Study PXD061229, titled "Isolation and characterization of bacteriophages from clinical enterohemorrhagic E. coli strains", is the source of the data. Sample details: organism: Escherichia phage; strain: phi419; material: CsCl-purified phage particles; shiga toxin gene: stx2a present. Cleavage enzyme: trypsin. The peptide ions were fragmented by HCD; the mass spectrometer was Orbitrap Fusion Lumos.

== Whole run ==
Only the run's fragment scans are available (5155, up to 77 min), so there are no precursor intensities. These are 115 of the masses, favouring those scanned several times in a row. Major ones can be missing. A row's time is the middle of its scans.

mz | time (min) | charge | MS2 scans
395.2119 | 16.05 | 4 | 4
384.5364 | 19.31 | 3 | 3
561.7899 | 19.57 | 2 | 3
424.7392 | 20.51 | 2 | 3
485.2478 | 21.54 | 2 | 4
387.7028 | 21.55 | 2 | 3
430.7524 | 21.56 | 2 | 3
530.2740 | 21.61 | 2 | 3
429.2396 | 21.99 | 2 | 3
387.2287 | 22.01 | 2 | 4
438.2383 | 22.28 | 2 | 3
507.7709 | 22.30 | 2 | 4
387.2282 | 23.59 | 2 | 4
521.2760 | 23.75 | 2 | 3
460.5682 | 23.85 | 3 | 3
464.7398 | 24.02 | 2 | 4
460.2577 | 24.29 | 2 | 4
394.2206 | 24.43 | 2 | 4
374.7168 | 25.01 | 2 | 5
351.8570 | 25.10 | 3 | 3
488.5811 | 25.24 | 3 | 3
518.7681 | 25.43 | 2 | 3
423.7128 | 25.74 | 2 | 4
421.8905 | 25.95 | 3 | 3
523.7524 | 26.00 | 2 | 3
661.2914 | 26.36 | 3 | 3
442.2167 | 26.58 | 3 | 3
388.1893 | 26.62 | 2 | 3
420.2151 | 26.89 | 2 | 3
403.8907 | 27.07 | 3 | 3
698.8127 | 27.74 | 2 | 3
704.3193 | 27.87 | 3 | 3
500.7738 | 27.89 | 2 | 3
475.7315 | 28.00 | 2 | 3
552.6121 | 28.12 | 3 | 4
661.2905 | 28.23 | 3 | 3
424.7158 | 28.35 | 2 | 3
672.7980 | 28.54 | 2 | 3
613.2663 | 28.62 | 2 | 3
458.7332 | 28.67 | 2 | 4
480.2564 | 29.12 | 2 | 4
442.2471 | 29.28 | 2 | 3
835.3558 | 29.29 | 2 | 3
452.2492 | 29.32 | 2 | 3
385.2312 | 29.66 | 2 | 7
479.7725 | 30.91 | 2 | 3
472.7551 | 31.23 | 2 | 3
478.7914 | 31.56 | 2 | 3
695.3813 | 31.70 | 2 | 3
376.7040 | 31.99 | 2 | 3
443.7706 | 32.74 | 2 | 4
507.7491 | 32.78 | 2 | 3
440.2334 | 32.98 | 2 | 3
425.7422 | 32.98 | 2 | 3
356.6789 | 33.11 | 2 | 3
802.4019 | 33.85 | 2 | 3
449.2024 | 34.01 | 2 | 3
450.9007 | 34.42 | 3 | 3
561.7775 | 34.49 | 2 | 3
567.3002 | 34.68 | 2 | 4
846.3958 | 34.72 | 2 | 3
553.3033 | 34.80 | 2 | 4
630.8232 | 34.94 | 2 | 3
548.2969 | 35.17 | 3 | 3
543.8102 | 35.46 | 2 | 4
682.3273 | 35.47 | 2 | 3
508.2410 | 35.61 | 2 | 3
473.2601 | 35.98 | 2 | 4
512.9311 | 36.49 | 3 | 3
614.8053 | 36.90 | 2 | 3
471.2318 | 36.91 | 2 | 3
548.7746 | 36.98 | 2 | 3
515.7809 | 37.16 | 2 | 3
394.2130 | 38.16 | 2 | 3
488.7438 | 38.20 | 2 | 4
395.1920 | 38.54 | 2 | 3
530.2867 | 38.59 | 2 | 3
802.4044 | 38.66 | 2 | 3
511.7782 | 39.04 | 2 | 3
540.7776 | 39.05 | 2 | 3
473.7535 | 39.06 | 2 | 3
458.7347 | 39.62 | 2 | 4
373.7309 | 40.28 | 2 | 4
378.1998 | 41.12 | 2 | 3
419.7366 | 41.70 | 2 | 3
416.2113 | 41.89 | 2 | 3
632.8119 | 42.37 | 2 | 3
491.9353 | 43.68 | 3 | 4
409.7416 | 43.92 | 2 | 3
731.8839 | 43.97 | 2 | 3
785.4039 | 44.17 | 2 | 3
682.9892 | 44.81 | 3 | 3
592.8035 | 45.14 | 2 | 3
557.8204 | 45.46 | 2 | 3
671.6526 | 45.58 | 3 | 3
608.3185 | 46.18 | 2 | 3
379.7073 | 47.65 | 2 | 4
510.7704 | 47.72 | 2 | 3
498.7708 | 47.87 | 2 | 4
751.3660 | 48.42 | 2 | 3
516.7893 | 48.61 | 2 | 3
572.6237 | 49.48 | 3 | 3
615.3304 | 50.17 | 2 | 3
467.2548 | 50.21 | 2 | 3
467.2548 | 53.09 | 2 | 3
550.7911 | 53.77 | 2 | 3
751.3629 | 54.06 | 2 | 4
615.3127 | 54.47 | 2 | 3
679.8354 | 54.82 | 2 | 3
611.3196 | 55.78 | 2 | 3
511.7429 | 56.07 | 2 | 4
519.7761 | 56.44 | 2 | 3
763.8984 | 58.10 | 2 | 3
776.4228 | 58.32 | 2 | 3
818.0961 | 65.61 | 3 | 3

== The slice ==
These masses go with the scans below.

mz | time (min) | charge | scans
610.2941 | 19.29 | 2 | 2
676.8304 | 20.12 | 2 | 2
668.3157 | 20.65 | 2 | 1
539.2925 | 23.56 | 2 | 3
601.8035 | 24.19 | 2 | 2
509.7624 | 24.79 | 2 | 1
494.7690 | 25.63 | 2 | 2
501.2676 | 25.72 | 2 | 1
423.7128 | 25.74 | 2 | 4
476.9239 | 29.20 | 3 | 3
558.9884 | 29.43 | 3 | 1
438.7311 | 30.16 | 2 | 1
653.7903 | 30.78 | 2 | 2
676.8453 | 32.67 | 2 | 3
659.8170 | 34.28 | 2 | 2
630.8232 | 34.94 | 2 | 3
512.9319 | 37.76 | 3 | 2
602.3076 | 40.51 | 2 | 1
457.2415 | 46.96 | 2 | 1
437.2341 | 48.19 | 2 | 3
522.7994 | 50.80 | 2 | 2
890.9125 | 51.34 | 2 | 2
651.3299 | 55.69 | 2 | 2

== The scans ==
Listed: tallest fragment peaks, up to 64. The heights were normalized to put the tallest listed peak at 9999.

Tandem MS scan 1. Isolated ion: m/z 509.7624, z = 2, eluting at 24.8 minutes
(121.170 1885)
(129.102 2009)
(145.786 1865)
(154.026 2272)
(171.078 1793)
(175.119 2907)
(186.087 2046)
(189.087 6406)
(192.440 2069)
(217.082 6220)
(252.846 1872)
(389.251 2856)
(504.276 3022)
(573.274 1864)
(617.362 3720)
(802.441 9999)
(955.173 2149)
Likeliest peptide: SEGQIDTLR
How sure: high
Peak annotations:
175.12  y(1) +R
389.25  y(3) +TL
504.28  y(4) +D
617.36  y(5) +I
802.44  y(7) +GQ
217.08  b(2) +SE
189.09  a(2)
186.09  internal GQ

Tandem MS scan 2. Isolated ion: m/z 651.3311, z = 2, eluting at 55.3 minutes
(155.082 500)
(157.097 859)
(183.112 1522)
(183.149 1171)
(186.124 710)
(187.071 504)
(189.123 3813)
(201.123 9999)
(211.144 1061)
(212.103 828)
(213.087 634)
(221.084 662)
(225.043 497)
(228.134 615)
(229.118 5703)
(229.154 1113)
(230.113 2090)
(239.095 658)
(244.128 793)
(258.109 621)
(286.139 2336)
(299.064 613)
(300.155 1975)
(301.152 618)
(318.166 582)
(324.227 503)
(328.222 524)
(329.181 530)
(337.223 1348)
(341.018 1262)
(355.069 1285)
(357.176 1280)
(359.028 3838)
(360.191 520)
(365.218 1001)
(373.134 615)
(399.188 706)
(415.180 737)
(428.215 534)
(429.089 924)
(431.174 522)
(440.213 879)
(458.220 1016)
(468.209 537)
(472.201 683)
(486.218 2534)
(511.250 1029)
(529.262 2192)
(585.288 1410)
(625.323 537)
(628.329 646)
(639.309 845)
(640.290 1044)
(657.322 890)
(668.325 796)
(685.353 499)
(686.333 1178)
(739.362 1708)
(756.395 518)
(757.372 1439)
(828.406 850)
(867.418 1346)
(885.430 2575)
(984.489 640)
Likeliest peptide: DIADAVTAAGVEVA
How sure: high
Peak annotations:
189.12  y(2) +VA
318.17  y(3) +E
229.12  b(2) +DI
300.16  b(3) +A
415.18  b(4) +D
486.22  b(5) +A
585.29  b(6) +V
686.33  b(7) +T
757.37  b(8) +A
828.41  b(9) +A
885.43  b(10) +G
984.49  b(11) +V
468.21  b(5)-H2O
668.33  b(7)-H2O
739.36  b(8)-H2O
867.42  b(10)-H2O
201.12  a(2)
157.10  internal GV
187.07  internal AD
228.13  internal AGV
244.13  internal TAA
258.11  internal ADA
286.14  internal DAV
301.15  internal TAAG
357.18  internal ADAV

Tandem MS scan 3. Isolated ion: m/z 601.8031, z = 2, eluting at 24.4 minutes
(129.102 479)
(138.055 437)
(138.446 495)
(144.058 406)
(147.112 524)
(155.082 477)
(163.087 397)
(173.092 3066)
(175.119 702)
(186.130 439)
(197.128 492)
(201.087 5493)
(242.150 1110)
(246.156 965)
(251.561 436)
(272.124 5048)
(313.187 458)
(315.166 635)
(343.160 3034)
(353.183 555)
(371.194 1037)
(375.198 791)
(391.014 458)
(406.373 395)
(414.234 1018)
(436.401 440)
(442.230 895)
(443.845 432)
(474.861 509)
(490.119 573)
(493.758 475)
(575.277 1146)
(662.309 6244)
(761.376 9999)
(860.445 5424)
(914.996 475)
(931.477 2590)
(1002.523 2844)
Likeliest peptide: AEAAVVSAEEAR
How sure: high
Peak annotations:
175.12  y(1) +R
246.16  y(2) +A
375.20  y(3) +E
575.28  y(5) +AE
662.31  y(6) +S
761.38  y(7) +V
860.45  y(8) +V
931.48  y(9) +A
1002.52  y(10) +A
201.09  b(2) +AE
272.12  b(3) +A
343.16  b(4) +A
442.23  b(5) +V
173.09  a(2)
315.17  a(4)
414.23  a(5)
242.15  internal AAV
371.19  internal EAAV

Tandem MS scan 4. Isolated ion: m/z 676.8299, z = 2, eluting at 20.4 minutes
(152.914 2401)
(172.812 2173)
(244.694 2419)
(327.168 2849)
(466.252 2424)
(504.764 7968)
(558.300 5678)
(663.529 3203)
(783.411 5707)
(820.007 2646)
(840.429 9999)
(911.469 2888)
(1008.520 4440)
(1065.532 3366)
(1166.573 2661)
Likeliest peptide: GETGPAGPQGPTGAR
How sure: high
Peak annotations:
558.30  y(6)
783.41  y(8) +PQ
840.43  y(9) +G
911.47  y(10) +A
1008.52  y(11) +P
504.76  y(11)++
1065.53  y(12) +G
327.17  internal TGPA

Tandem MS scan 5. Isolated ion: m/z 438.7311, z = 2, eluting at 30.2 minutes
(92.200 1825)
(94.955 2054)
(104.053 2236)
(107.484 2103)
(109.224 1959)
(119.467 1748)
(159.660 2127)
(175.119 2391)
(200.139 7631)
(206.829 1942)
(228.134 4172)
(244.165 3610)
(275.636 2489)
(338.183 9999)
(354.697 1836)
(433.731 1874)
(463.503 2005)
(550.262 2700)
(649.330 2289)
Likeliest peptide: NIVPDYR
How sure: fairly high
Peak annotations:
175.12  y(1) +R
338.18  y(2) +Y
550.26  y(4) +PD
275.64  y(4)++
649.33  y(5) +V
228.13  b(2) +NI
200.14  a(2)

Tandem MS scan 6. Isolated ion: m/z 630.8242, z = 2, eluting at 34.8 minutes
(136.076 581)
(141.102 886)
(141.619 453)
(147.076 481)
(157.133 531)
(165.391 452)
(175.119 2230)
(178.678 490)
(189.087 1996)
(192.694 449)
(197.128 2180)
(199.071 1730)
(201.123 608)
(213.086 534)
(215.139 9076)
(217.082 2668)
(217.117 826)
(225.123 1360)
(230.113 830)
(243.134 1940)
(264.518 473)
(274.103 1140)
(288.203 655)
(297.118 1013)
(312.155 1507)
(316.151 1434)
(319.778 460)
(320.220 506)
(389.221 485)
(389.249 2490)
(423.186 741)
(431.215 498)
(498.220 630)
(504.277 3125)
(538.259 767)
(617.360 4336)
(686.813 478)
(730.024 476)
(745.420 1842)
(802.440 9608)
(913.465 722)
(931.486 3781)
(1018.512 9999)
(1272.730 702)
Relative to scan 1, this peptide measures about 242.12 Da heavier. The peaks in common include scan 1's y(1), y(3), y(4), y(5) and y(7).
Likeliest peptide: ELSEGQIDTLR
How sure: high
Peak annotations:
175.12  y(1) +R
288.20  y(2) +L
389.25  y(3) +T
504.28  y(4) +D
617.36  y(5) +I
745.42  y(6) +Q
802.44  y(7) +G
931.49  y(8) +E
1018.51  y(9) +S
243.13  b(2) +EL
913.47  y(8)-H2O
225.12  b(2)-H2O
312.16  b(3)-H2O
498.22  b(5)-H2O
215.14  a(2)
189.09  internal SE-CO
199.07  internal SE-H2O
201.12  internal LS
217.08  internal SE
274.10  internal SEG

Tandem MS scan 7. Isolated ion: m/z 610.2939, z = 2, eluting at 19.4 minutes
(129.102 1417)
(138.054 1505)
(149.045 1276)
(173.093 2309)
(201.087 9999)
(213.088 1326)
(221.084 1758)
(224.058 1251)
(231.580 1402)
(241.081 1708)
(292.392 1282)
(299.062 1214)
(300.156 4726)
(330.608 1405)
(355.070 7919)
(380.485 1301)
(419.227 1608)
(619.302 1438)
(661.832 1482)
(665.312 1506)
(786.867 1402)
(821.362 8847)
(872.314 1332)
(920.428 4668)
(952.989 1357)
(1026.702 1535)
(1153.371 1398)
Likeliest peptide: AEVVSDAEGTGGK
How sure: fairly high
Peak annotations:
419.23  y(5)
619.30  y(7) +AE
821.36  y(9) +SD
920.43  y(10) +V
201.09  b(2) +AE
300.16  b(3) +V
129.10  y(1)-H2O
173.09  a(2)

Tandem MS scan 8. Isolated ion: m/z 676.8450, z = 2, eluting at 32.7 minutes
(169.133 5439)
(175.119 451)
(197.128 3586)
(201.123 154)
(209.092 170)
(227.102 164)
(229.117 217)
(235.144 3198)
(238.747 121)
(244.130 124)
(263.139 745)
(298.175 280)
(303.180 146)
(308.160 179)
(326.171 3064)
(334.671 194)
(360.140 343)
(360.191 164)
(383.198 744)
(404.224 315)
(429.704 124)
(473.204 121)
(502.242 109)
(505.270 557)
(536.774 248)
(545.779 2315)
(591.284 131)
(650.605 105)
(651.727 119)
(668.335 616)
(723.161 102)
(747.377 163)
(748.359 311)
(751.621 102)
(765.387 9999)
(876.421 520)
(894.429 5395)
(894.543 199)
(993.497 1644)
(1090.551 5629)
Likeliest peptide: YVPVEPYTTQR
How sure: high
Peak annotations:
175.12  y(1) +R
303.18  y(2) +Q
404.22  y(3) +T
505.27  y(4) +T
668.34  y(5) +Y
334.67  y(5)++
765.39  y(6) +P
383.20  y(6)++
894.43  y(7) +E
993.50  y(8) +V
1090.55  y(9) +P
545.78  y(9)++
263.14  b(2) +YV
360.19  b(3) +P
747.38  y(6)-H2O
748.36  y(6)-NH3
876.42  y(7)-H2O
536.77  y(9)-H2O++
235.14  a(2)
169.13  internal VP-CO
197.13  internal VP
201.12  internal VE-CO
209.09  internal EP-H2O
227.10  internal EP
229.12  internal VE
308.16  internal PVE-H2O
326.17  internal PVE

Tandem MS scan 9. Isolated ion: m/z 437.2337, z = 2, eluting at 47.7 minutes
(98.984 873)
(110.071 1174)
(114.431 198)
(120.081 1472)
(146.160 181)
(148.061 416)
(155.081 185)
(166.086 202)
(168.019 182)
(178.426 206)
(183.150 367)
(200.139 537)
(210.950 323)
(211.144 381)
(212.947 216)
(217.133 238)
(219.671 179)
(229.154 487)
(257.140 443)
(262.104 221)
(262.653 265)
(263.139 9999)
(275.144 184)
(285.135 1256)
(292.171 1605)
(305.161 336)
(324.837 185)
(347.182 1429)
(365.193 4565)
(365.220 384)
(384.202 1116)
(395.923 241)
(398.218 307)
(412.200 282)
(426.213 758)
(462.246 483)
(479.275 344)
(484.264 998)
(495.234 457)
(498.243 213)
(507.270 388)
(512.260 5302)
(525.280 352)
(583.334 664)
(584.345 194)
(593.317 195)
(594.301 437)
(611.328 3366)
Likeliest peptide: NIHFVPF
How sure: fairly high
Peak annotations:
166.09  y(1) +F
263.14  y(2) +P
365.19  b(3) +NIH
512.26  b(4) +F
611.33  b(5) +V
347.18  b(3)-H2O
495.23  b(4)-NH3
593.32  b(5)-H2O
594.30  b(5)-NH3
200.14  a(2)
484.26  a(4)
583.33  a(5)
257.14  internal HF-CO
285.14  internal HF
384.20  internal HFV
398.22  internal IHF
110.07  Imm-H
120.08  Imm-F

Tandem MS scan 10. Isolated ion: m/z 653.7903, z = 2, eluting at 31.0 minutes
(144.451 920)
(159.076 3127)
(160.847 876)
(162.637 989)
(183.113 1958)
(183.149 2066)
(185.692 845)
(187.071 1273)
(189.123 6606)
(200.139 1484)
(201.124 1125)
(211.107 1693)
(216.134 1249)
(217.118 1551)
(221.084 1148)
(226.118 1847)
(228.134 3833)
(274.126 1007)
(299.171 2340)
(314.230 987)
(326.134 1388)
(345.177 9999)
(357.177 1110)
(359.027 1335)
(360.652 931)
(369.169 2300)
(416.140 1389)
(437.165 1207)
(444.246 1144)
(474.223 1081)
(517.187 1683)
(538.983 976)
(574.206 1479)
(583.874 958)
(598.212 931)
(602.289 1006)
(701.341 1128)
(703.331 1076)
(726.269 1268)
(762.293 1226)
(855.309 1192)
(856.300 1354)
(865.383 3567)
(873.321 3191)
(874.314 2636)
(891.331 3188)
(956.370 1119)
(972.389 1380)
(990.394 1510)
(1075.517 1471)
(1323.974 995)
Likeliest peptide: DANDTGSTEVQVA
How sure: high
Peak annotations:
189.12  y(2) +VA
187.07  b(2) +DA
416.14  b(4) +ND
517.19  b(5) +T
574.21  b(6) +G
762.29  b(8) +ST
891.33  b(9) +E
990.39  b(10) +V
299.17  y(3)-H2O
873.32  b(9)-H2O
972.39  b(10)-H2O
159.08  a(2)
357.18  internal EVQ

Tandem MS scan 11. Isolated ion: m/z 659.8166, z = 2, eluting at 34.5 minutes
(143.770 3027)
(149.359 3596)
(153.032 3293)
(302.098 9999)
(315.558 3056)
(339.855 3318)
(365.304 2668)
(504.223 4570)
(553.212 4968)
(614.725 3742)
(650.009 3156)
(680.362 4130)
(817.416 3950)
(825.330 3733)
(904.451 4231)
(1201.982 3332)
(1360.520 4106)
Likeliest peptide: GEDLSHADFSLK
How sure: fairly high
Peak annotations:
680.36  y(6)
817.42  y(7) +H
904.45  y(8) +S
302.10  b(3) +GED
825.33  b(8)

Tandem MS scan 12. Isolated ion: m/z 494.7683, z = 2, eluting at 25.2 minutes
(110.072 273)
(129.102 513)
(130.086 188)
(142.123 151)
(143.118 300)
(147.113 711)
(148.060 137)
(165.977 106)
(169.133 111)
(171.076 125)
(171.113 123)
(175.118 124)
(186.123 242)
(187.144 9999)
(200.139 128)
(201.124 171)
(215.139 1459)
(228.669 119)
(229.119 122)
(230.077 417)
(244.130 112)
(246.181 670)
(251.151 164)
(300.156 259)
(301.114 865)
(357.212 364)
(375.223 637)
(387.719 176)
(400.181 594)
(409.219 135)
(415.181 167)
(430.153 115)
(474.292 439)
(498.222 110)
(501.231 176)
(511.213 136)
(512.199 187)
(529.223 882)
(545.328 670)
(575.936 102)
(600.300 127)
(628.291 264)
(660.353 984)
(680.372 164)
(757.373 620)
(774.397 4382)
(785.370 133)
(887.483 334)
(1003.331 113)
Likeliest peptide: TLNDAVEVK
How sure: fairly high
Peak annotations:
147.11  y(1) +K
246.18  y(2) +V
375.22  y(3) +E
474.29  y(4) +V
545.33  y(5) +A
660.35  y(6) +D
774.40  y(7) +N
887.48  y(8) +L
215.14  b(2) +TL
129.10  y(1)-H2O
130.09  y(1)-NH3
357.21  y(3)-H2O
757.37  y(7)-NH3
498.22  b(5)-NH3
187.14  a(2)
143.12  internal AV-CO
171.11  internal AV
201.12  internal VE-CO
229.12  internal VE
230.08  internal ND
300.16  internal AVE
301.11  internal NDA
400.18  internal NDAV
415.18  internal DAVE

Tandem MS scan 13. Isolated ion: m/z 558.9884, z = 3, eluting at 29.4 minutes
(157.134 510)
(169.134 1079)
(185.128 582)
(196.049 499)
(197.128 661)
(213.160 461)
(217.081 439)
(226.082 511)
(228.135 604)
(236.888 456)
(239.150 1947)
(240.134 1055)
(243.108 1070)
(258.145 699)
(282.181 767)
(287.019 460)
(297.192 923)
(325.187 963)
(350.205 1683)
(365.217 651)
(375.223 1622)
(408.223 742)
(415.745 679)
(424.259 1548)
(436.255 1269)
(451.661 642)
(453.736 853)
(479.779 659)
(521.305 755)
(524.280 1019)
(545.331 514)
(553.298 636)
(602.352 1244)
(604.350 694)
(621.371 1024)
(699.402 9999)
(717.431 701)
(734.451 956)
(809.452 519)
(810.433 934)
Likeliest peptide: QKPVPALNQPGGIVEK
How sure: fairly high
Peak annotations:
375.22  y(3) +VEK
545.33  y(5) +GI
602.35  y(6) +G
699.40  y(7) +P
350.21  y(7)++
621.37  b(6)
734.45  b(7) +L
258.15  y(2)-H2O
809.45  y(8)-H2O
810.43  y(8)-NH3
239.15  b(2)-H2O
240.13  b(2)-NH3
436.26  b(4)-NH3
604.35  b(6)-NH3
717.43  b(7)-NH3
415.75  b(8)-H2O++
479.78  b(9)-H2O++
157.13  internal AL-CO
169.13  internal PV-CO
185.13  internal AL
197.13  internal PV
213.16  internal IV
228.14  internal LN
243.11  internal NQ
282.18  internal PAL
325.19  internal PGGI
365.22  internal PVPA
524.28  internal PALNQ
553.30  internal PGGIVE

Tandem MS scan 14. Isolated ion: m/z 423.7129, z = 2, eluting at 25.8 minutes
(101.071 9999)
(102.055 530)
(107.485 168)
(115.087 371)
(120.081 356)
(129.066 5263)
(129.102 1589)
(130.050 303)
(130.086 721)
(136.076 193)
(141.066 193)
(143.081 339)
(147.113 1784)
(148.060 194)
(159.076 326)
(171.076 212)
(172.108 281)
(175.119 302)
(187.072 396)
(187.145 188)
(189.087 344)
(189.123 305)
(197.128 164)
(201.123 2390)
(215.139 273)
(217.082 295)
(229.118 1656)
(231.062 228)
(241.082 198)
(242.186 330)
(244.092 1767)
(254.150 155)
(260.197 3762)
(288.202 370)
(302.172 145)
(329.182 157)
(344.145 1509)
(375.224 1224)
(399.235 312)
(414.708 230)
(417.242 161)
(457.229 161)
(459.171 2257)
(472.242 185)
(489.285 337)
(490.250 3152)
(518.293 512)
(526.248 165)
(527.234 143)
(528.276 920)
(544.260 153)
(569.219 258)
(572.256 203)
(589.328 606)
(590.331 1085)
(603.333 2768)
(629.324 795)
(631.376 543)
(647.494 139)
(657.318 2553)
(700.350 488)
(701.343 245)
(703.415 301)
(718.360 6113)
Likeliest peptide: GADIDDLK
How sure: high
Peak annotations:
147.11  y(1) +K
260.20  y(2) +L
375.22  y(3) +D
490.25  y(4) +D
603.33  y(5) +I
302.17  y(5)++
718.36  y(6) +D
129.07  b(2) +GA
244.09  b(3) +D
129.10  y(1)-H2O
130.09  y(1)-NH3
242.19  y(2)-H2O
472.24  y(4)-H2O
700.35  y(6)-H2O
569.22  b(6)-H2O
101.07  a(2)
414.71  precursor-H2O++
159.08  internal AD-CO
187.07  internal AD
201.12  internal DI-CO
229.12  internal DI
231.06  internal DD
344.15  internal DID
457.23  internal IDDL
459.17  internal DIDD

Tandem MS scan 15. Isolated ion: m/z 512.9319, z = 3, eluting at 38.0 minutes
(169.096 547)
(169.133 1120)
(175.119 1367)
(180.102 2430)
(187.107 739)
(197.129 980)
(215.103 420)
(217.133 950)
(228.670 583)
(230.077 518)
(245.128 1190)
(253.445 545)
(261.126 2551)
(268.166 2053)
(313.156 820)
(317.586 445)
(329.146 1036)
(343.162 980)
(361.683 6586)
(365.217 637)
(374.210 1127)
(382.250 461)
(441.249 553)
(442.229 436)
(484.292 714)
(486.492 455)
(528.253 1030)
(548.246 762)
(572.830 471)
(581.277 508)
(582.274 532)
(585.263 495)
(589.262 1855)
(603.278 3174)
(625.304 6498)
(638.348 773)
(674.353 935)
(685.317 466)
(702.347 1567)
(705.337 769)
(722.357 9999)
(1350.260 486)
Likeliest peptide: IM[+15.9949]INDVLPPTHDR
How sure: high
Peak annotations:
175.12  y(1) +R
528.25  y(4) +THD
625.30  y(5) +P
313.16  y(5)++
722.36  y(6) +P
361.68  y(6)++
261.13  b(2) +IM[+15.9949]
374.21  b(3) +I
603.28  b(5) +ND
702.35  b(6) +V
197.13  b(2)-CH4SO
585.26  b(5)-H2O
638.35  b(6)-CH4SO
685.32  b(6)-NH3
674.35  a(6)
187.11  internal DV-CO
215.10  internal DV
230.08  internal ND
329.15  internal NDV
343.16  internal IND
442.23  internal INDV
548.25  internal PPTHD

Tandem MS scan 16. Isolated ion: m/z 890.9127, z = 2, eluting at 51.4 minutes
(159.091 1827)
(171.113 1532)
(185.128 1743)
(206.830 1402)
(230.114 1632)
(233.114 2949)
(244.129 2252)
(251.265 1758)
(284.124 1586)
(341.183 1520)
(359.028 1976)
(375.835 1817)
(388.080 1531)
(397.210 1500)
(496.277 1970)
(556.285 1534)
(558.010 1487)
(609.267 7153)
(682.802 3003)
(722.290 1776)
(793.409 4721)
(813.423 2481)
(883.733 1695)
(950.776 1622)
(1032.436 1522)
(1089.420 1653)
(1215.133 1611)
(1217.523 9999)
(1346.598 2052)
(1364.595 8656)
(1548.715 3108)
Likeliest peptide: KPVNSWTC[+57.0215]EDFLAVD
How sure: medium
Peak annotations:
233.11  y(2) +VD
813.42  b(7)
1217.52  b(10) +C[+57.0215]ED
609.27  b(10)++
1364.60  b(11) +F
682.80  b(11)++
1548.72  b(13) +LA
171.11  internal AV
185.13  internal LA
159.09  Imm-W

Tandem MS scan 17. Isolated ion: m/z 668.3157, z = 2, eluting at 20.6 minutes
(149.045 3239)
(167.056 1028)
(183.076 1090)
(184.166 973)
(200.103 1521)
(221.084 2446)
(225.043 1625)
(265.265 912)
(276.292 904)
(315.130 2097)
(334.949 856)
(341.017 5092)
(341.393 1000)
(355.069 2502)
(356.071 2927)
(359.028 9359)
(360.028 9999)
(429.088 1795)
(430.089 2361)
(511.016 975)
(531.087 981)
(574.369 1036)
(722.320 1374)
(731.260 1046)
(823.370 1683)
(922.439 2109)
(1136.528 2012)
Likeliest peptide: AQDVVTEDTTEK
How sure: fairly high
Peak annotations:
722.32  y(6)
823.37  y(7) +T
922.44  y(8) +V
1136.53  y(10) +DV
200.10  b(2) +AQ
315.13  b(3) +D
183.08  b(2)-NH3

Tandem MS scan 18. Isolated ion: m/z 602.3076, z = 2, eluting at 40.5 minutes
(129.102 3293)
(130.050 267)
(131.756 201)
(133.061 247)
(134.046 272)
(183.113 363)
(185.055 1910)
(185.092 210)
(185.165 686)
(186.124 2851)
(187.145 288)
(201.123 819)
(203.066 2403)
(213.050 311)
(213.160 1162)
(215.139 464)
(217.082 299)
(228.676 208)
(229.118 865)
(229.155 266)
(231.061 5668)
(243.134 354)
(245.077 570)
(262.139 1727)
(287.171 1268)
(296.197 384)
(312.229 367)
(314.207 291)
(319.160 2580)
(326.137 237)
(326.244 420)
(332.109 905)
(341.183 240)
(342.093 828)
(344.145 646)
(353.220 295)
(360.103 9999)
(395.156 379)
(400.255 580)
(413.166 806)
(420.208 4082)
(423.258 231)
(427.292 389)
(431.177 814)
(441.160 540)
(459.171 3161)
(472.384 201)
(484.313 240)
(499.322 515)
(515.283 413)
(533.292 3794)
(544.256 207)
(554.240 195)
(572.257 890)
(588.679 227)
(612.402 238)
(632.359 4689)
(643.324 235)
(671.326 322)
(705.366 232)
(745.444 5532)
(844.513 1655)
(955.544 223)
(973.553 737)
Likeliest peptide: DDEVIVLTGKD
How sure: high
Peak annotations:
134.05  y(1) +D
262.14  y(2) +K
319.16  y(3) +G
420.21  y(4) +T
533.29  y(5) +L
632.36  y(6) +V
745.44  y(7) +I
844.51  y(8) +V
973.55  y(9) +E
231.06  b(2) +DD
360.10  b(3) +E
459.17  b(4) +V
572.26  b(5) +I
671.33  b(6) +V
515.28  y(5)-H2O
955.54  y(9)-H2O
213.05  b(2)-H2O
342.09  b(3)-H2O
441.16  b(4)-H2O
554.24  b(5)-H2O
203.07  a(2)
332.11  a(3)
431.18  a(4)
643.32  a(6)
185.17  internal VI-CO
186.12  internal GK
187.15  internal LT-CO
201.12  internal EV-CO
213.16  internal VI
215.14  internal LT
217.08  internal DE-CO
229.12  internal EV
245.08  internal DE
287.17  internal TGK
296.20  internal VLT-H2O
312.23  internal VIV
314.21  internal VLT
326.14  internal DEV-H2O
326.24  internal IVL
344.15  internal DEV
400.26  internal LTGK
427.29  internal IVLT

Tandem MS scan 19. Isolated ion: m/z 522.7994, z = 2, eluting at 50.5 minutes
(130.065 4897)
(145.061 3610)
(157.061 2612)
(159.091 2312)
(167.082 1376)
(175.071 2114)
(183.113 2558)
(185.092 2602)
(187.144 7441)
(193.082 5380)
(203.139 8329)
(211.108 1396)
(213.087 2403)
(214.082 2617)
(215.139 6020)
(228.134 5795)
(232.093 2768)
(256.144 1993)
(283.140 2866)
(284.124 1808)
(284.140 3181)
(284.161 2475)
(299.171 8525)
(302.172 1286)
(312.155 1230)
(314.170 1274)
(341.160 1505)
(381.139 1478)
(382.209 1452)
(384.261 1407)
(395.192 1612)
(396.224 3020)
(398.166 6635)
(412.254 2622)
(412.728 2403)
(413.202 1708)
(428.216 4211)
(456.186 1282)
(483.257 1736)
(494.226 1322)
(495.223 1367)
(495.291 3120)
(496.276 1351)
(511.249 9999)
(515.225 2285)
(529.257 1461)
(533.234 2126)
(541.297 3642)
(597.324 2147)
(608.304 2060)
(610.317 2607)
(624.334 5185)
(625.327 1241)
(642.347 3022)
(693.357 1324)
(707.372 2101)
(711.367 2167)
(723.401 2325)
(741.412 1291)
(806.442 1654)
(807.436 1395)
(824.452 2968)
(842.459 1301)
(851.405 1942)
Likeliest peptide: INALETVTIA
How sure: high
Peak annotations:
203.14  y(2) +IA
228.13  b(2) +IN
299.17  b(3) +A
412.25  b(4) +L
541.30  b(5) +E
642.35  b(6) +T
741.41  b(7) +V
842.46  b(8) +T
211.11  b(2)-NH3
624.33  b(6)-H2O
723.40  b(7)-H2O
824.45  b(8)-H2O
384.26  a(4)
284.16  internal TVT-H2O
302.17  internal TVT
314.17  internal ALE
428.22  internal NALE

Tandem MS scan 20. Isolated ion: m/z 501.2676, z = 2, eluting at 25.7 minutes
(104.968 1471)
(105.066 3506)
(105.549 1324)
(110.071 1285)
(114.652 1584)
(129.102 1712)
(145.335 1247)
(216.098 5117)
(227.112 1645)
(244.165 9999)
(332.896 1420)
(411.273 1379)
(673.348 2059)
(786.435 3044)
Likeliest peptide: SQLSNLDPK
How sure: medium
Peak annotations:
244.17  y(2) +PK
673.35  y(6)
786.44  y(7) +L
216.10  b(2) +SQ
129.10  y(1)-H2O

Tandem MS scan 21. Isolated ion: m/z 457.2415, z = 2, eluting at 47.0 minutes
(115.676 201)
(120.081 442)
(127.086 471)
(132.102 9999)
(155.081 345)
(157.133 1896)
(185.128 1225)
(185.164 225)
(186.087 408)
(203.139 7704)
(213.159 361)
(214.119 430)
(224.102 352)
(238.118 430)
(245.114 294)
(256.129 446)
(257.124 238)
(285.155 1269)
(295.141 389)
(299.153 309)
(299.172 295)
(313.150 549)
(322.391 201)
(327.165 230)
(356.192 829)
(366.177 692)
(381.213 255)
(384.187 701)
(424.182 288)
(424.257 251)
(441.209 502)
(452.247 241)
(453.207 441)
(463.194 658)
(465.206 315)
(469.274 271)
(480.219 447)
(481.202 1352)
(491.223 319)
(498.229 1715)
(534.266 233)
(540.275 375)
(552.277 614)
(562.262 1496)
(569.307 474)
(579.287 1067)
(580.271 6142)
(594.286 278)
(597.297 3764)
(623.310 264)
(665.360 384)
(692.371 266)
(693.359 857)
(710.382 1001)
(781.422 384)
Likeliest peptide: GPSAANVNAI
How sure: high
Peak annotations:
132.10  y(1) +I
203.14  y(2) +A
155.08  b(2) +GP
313.15  b(4) +SA
384.19  b(5) +A
498.23  b(6) +N
597.30  b(7) +V
185.13  y(2)-H2O
299.17  y(3)-H2O
224.10  b(3)-H2O
295.14  b(4)-H2O
366.18  b(5)-H2O
480.22  b(6)-H2O
481.20  b(6)-NH3
579.29  b(7)-H2O
580.27  b(7)-NH3
127.09  a(2)
214.12  a(3)
285.16  a(4)
356.19  a(5)
569.31  a(7)
186.09  internal AN
238.12  internal PSA-H2O
256.13  internal PSA
257.12  internal AAN
327.17  internal PSAA
441.21  internal PSAAN
540.28  internal PSAANV

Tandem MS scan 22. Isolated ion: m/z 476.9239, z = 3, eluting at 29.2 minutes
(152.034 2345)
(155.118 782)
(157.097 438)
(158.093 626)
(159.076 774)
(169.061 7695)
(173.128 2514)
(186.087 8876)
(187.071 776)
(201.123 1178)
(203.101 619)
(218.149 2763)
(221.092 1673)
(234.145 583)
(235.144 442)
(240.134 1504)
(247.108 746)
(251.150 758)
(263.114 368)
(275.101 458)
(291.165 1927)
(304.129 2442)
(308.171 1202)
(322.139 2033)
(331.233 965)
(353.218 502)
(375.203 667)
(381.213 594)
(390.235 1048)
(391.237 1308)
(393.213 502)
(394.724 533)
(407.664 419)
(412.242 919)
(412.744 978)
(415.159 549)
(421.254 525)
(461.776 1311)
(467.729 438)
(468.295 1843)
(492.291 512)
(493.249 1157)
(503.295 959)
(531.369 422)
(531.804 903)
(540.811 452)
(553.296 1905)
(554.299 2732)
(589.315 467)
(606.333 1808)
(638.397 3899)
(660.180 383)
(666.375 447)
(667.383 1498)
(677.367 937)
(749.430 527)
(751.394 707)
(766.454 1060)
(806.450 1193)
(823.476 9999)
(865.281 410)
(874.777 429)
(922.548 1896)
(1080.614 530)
Likeliest peptide: GQYGTVGQGLHIAK
How sure: high
Peak annotations:
218.15  y(2) +AK
331.23  y(3) +I
468.30  y(4) +H
638.40  y(6) +GL
766.45  y(7) +Q
823.48  y(8) +G
412.24  y(8)++
922.55  y(9) +V
461.78  y(9)++
1080.61  y(11) +GT
540.81  y(11)++
186.09  b(2) +GQ
201.12  y(2)-NH3
749.43  y(7)-NH3
806.45  y(8)-NH3
503.30  y(10)-H2O++
531.80  y(11)-H2O++
677.37  y(13)-H2O++
169.06  b(2)-NH3
158.09  a(2)
157.10  internal VG
159.08  internal GT
221.09  internal YG
251.15  internal LH
304.13  internal YGT-H2O
308.17  internal GLH
322.14  internal YGT
421.25  internal GLHI
412.74  y(8)++ isotope

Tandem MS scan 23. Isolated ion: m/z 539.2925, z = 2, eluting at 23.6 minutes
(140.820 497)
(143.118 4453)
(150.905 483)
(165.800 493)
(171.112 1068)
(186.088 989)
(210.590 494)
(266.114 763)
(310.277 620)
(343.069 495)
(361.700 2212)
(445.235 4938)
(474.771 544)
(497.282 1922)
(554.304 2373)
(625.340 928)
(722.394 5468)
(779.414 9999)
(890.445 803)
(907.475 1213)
Likeliest peptide: GIQGPAGPAGPR
How sure: high
Peak annotations:
497.28  y(5)
554.30  y(6) +G
625.34  y(7) +A
722.39  y(8) +P
361.70  y(8)++
779.41  y(9) +G
907.48  y(10) +Q
171.11  b(2) +GI
890.45  y(10)-NH3
143.12  a(2)
186.09  internal QG

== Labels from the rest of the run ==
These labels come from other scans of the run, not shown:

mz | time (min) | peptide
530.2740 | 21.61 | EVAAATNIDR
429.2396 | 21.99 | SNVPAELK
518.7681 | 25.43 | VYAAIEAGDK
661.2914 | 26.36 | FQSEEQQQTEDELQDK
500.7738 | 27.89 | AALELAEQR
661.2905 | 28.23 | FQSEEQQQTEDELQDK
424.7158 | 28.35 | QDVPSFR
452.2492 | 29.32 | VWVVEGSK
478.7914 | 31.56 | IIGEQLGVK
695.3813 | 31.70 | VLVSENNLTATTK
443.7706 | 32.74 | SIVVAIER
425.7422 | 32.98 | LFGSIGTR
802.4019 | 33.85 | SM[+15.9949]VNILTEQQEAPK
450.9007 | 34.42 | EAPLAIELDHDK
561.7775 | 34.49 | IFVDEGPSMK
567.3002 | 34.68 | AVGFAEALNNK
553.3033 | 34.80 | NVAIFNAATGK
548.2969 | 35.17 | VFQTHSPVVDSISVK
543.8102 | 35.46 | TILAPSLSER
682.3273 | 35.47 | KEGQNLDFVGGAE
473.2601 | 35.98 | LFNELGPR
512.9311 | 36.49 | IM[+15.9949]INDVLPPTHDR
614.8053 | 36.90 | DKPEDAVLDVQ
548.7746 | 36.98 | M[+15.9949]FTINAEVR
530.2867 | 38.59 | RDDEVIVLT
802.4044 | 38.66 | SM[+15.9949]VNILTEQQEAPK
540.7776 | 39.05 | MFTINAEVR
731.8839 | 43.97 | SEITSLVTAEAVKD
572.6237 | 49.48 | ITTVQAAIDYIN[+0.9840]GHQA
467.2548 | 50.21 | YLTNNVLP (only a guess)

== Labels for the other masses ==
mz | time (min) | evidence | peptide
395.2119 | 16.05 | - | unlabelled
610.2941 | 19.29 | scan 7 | AEVVSDAEGTGGK
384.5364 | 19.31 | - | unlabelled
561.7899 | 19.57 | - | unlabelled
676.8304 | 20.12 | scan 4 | GETGPAGPQGPTGAR
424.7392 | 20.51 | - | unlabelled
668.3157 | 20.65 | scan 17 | AQDVVTEDTTEK
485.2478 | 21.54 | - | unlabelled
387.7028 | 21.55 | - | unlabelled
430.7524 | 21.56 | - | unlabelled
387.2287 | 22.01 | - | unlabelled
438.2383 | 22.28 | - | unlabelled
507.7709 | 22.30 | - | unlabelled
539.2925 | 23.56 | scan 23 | GIQGPAGPAGPR
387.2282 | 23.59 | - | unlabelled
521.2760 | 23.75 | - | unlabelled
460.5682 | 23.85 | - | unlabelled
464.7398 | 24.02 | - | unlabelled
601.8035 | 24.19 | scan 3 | AEAAVVSAEEAR
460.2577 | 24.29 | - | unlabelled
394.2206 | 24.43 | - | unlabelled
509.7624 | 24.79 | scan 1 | SEGQIDTLR
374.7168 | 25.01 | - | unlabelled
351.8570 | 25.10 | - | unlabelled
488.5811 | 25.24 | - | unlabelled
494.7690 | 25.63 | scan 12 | TLNDAVEVK
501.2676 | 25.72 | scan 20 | SQLSNLDPK (uncertain)
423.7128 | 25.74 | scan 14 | GADIDDLK
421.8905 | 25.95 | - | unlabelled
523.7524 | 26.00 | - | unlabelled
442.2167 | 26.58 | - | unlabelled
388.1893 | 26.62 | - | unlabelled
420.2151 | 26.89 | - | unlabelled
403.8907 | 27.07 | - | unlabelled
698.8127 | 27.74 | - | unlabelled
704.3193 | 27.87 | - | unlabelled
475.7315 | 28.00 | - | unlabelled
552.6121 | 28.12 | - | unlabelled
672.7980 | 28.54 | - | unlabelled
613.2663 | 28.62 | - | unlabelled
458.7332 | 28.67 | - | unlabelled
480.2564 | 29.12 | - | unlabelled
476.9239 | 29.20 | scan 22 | GQYGTVGQGLHIAK
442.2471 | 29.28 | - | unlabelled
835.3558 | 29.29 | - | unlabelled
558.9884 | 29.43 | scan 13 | QKPVPALNQPGGIVEK
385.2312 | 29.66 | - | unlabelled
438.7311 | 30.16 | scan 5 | NIVPDYR
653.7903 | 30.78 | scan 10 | DANDTGSTEVQVA
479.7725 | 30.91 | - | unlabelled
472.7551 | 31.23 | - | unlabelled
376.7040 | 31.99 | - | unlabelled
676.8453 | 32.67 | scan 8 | YVPVEPYTTQR
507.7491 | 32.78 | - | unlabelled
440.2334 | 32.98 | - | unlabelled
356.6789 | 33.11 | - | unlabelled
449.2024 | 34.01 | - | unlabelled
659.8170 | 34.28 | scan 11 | GEDLSHADFSLK
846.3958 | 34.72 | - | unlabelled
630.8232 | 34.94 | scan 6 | ELSEGQIDTLR
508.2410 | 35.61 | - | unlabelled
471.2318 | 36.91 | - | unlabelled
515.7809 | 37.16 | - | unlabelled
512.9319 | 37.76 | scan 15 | IM[+15.9949]INDVLPPTHDR
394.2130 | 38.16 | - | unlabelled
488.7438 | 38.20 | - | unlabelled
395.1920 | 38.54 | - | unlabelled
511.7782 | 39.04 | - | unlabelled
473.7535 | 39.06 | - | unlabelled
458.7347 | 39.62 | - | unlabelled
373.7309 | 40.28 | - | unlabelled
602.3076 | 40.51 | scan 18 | DDEVIVLTGKD
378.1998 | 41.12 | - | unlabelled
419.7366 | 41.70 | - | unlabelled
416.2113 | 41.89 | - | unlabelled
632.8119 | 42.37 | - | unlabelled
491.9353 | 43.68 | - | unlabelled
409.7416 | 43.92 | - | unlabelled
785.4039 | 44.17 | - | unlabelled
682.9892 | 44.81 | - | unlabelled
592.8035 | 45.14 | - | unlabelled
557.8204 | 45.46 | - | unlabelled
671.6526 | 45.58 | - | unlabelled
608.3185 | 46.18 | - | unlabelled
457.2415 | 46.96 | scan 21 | GPSAANVNAI
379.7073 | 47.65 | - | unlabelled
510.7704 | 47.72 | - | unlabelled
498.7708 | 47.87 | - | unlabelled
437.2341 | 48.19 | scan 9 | NIHFVPF
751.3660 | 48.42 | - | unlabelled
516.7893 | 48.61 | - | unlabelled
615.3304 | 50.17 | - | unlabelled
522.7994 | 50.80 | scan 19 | INALETVTIA
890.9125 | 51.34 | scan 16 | KPVNSWTC[+57.0215]EDFLAVD (uncertain)
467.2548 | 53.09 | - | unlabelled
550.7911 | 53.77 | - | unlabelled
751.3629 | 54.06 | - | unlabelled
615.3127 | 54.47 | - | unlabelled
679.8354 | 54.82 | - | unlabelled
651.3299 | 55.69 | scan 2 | DIADAVTAAGVEVA
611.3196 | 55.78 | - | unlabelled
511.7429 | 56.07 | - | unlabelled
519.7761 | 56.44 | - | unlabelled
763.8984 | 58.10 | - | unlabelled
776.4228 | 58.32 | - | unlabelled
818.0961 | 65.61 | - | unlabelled